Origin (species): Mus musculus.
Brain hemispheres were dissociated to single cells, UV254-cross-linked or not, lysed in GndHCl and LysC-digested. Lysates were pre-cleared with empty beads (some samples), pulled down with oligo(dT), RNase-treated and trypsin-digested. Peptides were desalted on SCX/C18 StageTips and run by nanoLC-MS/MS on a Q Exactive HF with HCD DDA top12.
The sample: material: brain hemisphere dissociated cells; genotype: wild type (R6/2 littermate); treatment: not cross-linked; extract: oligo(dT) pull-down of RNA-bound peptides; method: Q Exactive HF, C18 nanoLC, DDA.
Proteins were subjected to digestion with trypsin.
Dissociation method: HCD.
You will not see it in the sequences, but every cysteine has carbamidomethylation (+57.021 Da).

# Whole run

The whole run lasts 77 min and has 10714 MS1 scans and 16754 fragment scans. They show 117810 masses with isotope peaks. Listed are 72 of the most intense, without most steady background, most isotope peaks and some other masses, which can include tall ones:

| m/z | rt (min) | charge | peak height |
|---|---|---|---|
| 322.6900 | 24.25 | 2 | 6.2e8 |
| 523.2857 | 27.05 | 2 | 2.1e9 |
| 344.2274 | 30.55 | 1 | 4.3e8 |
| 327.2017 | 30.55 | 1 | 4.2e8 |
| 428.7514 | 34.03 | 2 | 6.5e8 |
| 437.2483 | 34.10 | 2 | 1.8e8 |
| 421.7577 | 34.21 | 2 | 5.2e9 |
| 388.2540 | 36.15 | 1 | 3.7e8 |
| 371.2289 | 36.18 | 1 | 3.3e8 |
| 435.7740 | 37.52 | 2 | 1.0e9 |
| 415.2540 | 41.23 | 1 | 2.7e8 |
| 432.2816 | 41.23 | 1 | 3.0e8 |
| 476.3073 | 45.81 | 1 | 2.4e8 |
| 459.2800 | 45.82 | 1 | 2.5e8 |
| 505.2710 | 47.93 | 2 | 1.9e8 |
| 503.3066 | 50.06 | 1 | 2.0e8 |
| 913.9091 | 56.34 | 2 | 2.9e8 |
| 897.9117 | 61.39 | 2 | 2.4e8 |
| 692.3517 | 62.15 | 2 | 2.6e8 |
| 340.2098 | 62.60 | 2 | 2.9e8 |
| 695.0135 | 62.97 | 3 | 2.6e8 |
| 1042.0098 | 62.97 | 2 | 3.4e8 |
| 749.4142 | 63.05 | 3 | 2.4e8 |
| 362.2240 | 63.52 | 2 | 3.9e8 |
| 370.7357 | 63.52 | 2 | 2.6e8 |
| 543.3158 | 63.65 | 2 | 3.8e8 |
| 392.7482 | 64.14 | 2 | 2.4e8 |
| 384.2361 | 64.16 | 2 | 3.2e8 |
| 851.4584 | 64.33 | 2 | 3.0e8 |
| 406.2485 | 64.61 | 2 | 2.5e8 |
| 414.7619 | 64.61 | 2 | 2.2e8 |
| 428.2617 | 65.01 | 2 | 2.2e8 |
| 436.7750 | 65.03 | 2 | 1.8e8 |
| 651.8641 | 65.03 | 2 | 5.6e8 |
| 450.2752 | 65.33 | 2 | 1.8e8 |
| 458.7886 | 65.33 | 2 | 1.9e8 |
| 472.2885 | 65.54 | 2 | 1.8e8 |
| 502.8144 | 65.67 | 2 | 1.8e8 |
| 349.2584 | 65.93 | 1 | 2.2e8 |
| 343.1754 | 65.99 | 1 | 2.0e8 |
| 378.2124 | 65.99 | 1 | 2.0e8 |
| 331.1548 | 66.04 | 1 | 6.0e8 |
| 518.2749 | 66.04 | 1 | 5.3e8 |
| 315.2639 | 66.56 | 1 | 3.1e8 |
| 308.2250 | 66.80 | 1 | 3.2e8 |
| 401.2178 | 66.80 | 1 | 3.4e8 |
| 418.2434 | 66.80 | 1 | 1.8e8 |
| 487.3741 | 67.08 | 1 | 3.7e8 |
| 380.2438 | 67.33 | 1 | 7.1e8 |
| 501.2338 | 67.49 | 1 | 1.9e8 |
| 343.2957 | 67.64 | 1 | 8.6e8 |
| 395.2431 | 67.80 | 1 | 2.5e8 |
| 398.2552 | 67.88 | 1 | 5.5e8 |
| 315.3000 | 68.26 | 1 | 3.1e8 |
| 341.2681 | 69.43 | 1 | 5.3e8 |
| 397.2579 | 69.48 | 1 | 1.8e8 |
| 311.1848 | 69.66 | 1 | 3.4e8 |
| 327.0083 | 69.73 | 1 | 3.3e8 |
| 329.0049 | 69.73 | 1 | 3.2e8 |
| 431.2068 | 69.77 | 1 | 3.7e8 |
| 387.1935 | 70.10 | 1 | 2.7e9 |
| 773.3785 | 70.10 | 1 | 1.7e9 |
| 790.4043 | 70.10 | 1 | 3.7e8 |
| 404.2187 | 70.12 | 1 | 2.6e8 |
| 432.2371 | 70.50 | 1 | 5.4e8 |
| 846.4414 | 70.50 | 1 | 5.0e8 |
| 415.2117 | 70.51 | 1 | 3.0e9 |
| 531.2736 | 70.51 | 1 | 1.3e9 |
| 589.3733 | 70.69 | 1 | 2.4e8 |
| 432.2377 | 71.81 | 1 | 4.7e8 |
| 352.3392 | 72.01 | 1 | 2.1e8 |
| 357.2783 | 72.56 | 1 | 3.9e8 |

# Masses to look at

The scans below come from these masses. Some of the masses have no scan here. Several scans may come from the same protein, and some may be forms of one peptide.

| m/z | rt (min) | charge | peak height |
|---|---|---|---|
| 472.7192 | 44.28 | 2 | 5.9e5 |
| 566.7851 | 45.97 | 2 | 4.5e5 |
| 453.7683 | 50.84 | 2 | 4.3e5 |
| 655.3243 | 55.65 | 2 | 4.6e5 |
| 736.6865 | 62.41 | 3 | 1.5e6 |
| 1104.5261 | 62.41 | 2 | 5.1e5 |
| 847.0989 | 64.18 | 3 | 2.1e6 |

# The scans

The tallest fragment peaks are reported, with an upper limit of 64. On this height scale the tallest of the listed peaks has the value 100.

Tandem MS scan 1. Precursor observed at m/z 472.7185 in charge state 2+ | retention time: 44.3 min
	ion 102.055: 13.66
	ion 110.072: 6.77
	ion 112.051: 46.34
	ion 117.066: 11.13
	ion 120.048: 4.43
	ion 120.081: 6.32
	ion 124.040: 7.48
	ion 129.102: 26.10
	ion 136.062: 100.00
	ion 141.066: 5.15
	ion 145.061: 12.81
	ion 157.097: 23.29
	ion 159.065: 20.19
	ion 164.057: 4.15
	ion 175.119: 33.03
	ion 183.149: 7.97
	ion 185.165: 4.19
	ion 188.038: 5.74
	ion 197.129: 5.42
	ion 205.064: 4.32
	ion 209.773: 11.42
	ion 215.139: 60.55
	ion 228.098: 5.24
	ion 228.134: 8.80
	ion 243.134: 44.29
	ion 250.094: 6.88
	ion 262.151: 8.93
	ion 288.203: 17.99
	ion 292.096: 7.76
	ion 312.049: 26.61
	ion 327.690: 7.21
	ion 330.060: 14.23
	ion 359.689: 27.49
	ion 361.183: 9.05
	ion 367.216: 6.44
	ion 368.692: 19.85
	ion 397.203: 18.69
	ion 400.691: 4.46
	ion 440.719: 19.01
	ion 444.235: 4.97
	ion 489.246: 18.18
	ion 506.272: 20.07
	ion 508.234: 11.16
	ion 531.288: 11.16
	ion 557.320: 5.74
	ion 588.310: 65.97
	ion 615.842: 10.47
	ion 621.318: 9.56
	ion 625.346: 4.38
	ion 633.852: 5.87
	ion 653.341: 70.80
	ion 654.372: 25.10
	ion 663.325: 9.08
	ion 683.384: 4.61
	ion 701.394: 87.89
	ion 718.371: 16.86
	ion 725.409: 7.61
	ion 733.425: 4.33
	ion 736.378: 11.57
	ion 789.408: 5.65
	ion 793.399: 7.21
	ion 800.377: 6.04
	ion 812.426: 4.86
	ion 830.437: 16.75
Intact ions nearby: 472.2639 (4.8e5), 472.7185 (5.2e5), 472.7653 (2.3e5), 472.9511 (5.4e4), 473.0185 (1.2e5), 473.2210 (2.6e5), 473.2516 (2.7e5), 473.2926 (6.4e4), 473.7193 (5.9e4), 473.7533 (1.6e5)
First choice: SGM[Oxidation]FW[Dioxidation]LR (probable, 90%)
Fragment annotation: 117.066: a2; 120.081: Imm-F; 145.061: b2; 175.119: y1; 228.098: b3-CH4SO; 288.203: y2; 292.096: b3; 368.692: y5-CH4SO++; 400.691: y5++; 440.719: precursor-CH4SO++; 489.246: y3-NH3; 506.272: y3; 653.341: y4; 736.378: y5-CH4SO; 793.399: y6-CH4SO; 800.377: y5

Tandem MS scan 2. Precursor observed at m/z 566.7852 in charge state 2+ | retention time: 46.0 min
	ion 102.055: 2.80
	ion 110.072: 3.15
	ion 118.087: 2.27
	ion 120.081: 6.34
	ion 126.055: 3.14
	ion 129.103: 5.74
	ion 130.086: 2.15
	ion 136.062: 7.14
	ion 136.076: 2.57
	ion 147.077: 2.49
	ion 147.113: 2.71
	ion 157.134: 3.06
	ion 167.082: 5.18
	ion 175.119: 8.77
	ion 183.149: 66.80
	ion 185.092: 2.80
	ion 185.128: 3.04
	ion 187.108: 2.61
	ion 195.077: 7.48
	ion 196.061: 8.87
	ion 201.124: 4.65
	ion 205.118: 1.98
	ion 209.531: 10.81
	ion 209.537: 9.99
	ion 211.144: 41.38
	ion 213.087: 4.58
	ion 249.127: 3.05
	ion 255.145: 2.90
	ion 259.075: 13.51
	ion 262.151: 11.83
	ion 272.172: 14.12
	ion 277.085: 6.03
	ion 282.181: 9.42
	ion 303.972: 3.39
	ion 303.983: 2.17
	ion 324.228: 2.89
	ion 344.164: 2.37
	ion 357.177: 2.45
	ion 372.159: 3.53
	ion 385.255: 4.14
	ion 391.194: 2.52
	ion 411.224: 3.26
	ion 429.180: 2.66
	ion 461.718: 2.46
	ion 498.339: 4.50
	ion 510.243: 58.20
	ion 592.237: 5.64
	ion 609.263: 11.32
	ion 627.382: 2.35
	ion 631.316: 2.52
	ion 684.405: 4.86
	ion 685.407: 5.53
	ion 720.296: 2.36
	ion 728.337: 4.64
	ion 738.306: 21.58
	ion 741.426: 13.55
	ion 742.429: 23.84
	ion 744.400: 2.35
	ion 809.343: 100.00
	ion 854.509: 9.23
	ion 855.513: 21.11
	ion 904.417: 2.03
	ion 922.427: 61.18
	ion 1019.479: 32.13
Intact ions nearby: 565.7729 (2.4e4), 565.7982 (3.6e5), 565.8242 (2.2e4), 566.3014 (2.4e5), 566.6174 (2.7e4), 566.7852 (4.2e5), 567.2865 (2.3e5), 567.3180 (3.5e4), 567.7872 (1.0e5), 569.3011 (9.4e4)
First choice: IPLAEW[Dioxidation]ESR (probable, 90%)
Fragment annotation: 102.055: Imm-E; 157.134: int. LA-CO; 175.119: y1; 183.149: a2; 185.128: int. LA; 211.144: b2; 262.151: y2; 282.181: int. PLA; 324.228: b3; 391.194: y3; 411.224: int. PLAE; 461.718: y7++; 510.243: y8++; 592.237: y4-NH3; 609.263: y4; 720.296: y5-H2O; 738.306: y5; 809.343: y6; 904.417: y7-H2O; 922.427: y7; 1019.479: y8

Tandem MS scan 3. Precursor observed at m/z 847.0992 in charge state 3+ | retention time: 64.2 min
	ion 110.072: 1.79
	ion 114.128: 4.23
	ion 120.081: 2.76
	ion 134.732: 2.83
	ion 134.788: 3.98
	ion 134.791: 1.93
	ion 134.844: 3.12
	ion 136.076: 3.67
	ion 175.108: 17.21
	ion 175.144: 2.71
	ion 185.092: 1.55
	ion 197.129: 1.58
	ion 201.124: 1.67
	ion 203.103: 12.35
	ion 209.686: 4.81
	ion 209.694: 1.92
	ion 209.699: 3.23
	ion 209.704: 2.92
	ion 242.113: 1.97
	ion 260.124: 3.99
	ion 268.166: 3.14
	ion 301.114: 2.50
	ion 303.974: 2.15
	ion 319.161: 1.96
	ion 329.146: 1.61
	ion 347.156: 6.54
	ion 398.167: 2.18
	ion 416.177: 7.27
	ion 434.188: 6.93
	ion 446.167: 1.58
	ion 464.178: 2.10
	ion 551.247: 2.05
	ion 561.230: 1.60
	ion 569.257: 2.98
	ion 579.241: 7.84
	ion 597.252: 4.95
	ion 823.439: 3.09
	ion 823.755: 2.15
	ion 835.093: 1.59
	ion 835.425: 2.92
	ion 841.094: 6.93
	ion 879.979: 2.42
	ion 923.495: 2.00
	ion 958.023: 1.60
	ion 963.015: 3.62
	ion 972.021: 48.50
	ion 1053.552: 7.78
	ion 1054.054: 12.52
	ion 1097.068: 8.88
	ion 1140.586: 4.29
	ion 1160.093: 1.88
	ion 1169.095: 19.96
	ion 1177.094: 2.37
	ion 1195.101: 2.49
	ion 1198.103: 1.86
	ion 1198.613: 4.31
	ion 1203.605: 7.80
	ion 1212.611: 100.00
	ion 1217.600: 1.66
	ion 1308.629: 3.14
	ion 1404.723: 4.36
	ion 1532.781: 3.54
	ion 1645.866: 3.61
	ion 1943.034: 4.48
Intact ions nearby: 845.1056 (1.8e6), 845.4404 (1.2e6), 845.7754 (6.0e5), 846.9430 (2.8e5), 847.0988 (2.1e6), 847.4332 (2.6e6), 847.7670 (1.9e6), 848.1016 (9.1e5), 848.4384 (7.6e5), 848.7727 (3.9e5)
First choice: TTGSAVDIRAGAISASGPELEGAGHSK (uncertain, 60%)
Fragment annotation: 110.072: Imm-H; 175.108: a2; 185.092: b2-H2O; 203.103: b2; 242.113: b3-H2O; 260.124: b3; 319.161: a4; 329.146: b4-H2O; 347.156: b4; 841.094: precursor-H2O+++; 1097.068: y23++; 1140.586: y24++; 1160.093: y25-H2O++; 1169.095: y25++; 1308.629: y14-H2O

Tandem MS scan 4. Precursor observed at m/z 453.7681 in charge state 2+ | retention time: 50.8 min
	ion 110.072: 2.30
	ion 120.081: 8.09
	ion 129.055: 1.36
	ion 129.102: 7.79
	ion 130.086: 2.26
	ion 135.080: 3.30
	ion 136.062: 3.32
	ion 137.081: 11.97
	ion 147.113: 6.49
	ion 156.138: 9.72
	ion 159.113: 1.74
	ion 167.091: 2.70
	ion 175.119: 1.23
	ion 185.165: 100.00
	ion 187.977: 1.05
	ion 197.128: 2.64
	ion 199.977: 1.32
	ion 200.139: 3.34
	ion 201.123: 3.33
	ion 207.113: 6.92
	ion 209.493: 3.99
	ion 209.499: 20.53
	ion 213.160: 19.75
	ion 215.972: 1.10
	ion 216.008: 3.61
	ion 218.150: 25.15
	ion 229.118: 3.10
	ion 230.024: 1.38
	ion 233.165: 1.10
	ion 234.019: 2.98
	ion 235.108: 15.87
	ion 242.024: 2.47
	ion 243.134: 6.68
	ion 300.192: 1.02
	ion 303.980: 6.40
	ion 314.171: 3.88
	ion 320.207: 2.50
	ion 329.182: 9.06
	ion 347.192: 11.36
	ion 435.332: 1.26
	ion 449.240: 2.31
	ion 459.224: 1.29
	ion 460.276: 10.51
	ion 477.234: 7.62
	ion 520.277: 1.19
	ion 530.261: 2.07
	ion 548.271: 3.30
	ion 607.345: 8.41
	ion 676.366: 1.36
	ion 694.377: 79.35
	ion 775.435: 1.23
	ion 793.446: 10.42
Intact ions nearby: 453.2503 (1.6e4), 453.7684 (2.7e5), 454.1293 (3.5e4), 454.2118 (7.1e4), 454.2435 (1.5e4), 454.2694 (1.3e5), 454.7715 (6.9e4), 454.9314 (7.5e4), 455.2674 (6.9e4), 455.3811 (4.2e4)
First choice: LVSFLEAK (secure, 99%)
Fragment annotation: 120.081: Imm-F; 129.102: y1-H2O; 130.086: y1-NH3; 147.113: y1; 185.165: a2; 200.139: y2-H2O; 201.123: y2-NH3; 207.113: int. SF-CO; 213.160: b2; 218.150: y2; 235.108: int. SF; 243.134: int. LE; 300.192: b3; 314.171: int. LEA; 329.182: y3-H2O; 347.192: y3; 460.276: y4; 477.234: int. SFLE; 607.345: y5; 676.366: y6-H2O; 694.377: y6; 775.435: y7-H2O; 793.446: y7

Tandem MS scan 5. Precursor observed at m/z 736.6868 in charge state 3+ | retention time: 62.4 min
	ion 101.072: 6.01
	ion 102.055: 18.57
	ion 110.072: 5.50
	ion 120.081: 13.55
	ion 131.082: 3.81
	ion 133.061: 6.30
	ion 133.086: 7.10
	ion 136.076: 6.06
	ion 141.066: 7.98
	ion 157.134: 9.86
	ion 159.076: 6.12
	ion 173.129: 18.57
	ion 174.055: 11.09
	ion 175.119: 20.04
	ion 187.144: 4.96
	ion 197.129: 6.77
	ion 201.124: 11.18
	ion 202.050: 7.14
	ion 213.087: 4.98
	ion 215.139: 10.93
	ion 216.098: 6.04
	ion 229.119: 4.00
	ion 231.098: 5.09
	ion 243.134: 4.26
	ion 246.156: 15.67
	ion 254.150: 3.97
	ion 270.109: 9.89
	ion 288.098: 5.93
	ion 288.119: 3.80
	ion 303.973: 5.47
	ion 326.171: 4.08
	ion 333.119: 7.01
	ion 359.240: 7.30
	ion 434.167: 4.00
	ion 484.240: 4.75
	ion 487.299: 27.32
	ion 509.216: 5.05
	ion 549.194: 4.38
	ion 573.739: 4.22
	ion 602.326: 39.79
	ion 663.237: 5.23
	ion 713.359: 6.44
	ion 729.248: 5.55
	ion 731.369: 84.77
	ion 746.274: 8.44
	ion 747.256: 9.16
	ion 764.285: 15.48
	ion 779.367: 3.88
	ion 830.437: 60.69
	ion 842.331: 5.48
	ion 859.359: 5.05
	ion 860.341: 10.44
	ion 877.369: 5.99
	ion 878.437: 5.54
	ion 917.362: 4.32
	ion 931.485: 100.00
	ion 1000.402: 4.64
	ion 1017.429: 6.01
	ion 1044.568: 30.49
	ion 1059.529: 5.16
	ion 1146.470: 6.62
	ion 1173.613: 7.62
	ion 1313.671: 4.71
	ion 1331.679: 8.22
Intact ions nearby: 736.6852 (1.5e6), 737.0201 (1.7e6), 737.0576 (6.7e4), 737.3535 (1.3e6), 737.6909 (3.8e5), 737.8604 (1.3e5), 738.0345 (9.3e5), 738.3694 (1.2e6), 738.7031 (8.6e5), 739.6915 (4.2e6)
First choice: W[Dioxidation]NTDNTLGTEITVEDQLAR (probable, 90%)
Fragment annotation: 101.072: Imm-Q; 102.055: Imm-E; 131.082: int. GT-CO; 141.066: int. GT-H2O; 159.076: int. GT; 173.129: int. TV-CO; 175.119: y1; 187.144: int. TL-CO; 197.129: int. TL-H2O; 201.124: int. TV; 213.087: int. TE-H2O; 215.139: int. TL; 216.098: int. NT; 229.119: int. VE; 231.098: int. TE; 243.134: int. EI; 246.156: y2; 270.109: int. GTE-H2O; 288.119: int. GTE; 333.119: b2; 359.240: y3; 434.167: b3; 487.299: y4; 549.194: b4; 602.326: y5; 663.237: b5; 713.359: y6-H2O; 731.369: y6; 746.274: b6-H2O; 747.256: b6-NH3; 764.285: b6; 830.437: y7; 859.359: b7-H2O; 860.341: b7-NH3; 877.369: b7; 917.362: b8-NH3; 931.485: y8; 1017.429: b9-H2O; 1044.568: y9; 1146.470: b10-H2O; 1173.613: y10; 1313.671: y12-H2O; 1331.679: y12

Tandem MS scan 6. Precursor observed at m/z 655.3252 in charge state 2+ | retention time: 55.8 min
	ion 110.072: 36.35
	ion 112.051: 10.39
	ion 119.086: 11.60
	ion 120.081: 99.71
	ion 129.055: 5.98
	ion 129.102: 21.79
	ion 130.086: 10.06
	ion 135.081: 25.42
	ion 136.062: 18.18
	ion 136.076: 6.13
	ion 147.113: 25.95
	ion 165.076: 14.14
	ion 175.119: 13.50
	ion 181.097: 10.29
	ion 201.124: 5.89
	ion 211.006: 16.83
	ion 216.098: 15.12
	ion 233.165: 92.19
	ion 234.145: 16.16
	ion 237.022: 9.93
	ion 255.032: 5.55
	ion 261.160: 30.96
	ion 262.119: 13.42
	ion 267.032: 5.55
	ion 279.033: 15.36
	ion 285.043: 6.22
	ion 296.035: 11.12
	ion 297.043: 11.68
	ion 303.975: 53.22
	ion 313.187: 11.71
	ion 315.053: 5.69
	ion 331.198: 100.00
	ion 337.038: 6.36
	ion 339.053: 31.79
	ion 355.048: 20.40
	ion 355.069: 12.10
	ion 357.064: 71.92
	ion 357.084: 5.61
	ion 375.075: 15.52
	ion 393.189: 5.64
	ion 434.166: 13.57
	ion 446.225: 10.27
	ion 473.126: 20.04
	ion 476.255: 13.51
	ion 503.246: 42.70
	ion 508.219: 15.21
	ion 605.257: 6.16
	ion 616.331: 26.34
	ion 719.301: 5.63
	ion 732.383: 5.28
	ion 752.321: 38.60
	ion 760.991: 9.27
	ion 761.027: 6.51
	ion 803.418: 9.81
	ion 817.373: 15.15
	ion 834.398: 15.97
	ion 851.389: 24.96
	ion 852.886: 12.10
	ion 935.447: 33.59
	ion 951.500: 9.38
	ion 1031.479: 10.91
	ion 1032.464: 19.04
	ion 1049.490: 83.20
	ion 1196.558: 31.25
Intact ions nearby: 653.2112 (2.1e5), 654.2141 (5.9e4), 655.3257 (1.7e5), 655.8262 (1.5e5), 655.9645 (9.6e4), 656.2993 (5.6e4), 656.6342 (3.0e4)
First choice: IFNTW[Dioxidation]LGDPSK (probable, 90%)
Fragment annotation: 120.081: Imm-F; 129.102: y1-H2O; 130.086: y1-NH3; 147.113: y1; 216.098: int. NT; 233.165: a2; 234.145: y2; 261.160: b2; 262.119: int. FN; 313.187: y3-H2O; 331.198: y3; 434.166: int. NTW[Dioxidation]; 446.225: y4; 476.255: b4; 503.246: y5; 616.331: y6; 817.373: y7-NH3; 834.398: y7; 935.447: y8; 1031.479: y9-H2O; 1032.464: y9-NH3; 1049.490: y9; 1196.558: y10

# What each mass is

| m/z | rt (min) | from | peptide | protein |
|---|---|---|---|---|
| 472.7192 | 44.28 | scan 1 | SGM[Oxidation]FW[Dioxidation]LR | Uqcrc1 |
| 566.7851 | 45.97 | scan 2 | IPLAEW[Dioxidation]ESR | Uqcrc1 |
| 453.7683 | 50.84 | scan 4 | LVSFLEAK | Htt |
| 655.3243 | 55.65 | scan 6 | IFNTW[Dioxidation]LGDPSK | Abat |
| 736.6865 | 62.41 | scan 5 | W[Dioxidation]NTDNTLGTEITVEDQLAR | Vdac1 |
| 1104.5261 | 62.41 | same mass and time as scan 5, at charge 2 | W[Dioxidation]NTDNTLGTEITVEDQLAR | Vdac1 |
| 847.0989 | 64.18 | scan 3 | TTGSAVDIRAGAISASGPELEGAGHSK (uncertain) | Ahnak, if the peptide is right |

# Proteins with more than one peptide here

- Scans 1 and 2: 2 peptides of Cytochrome b-c1 complex subunit 1, mitochondrial (Uqcrc1, Q9CZ13). These scans cover residues 424-432 and 473-479 of its 480 residues.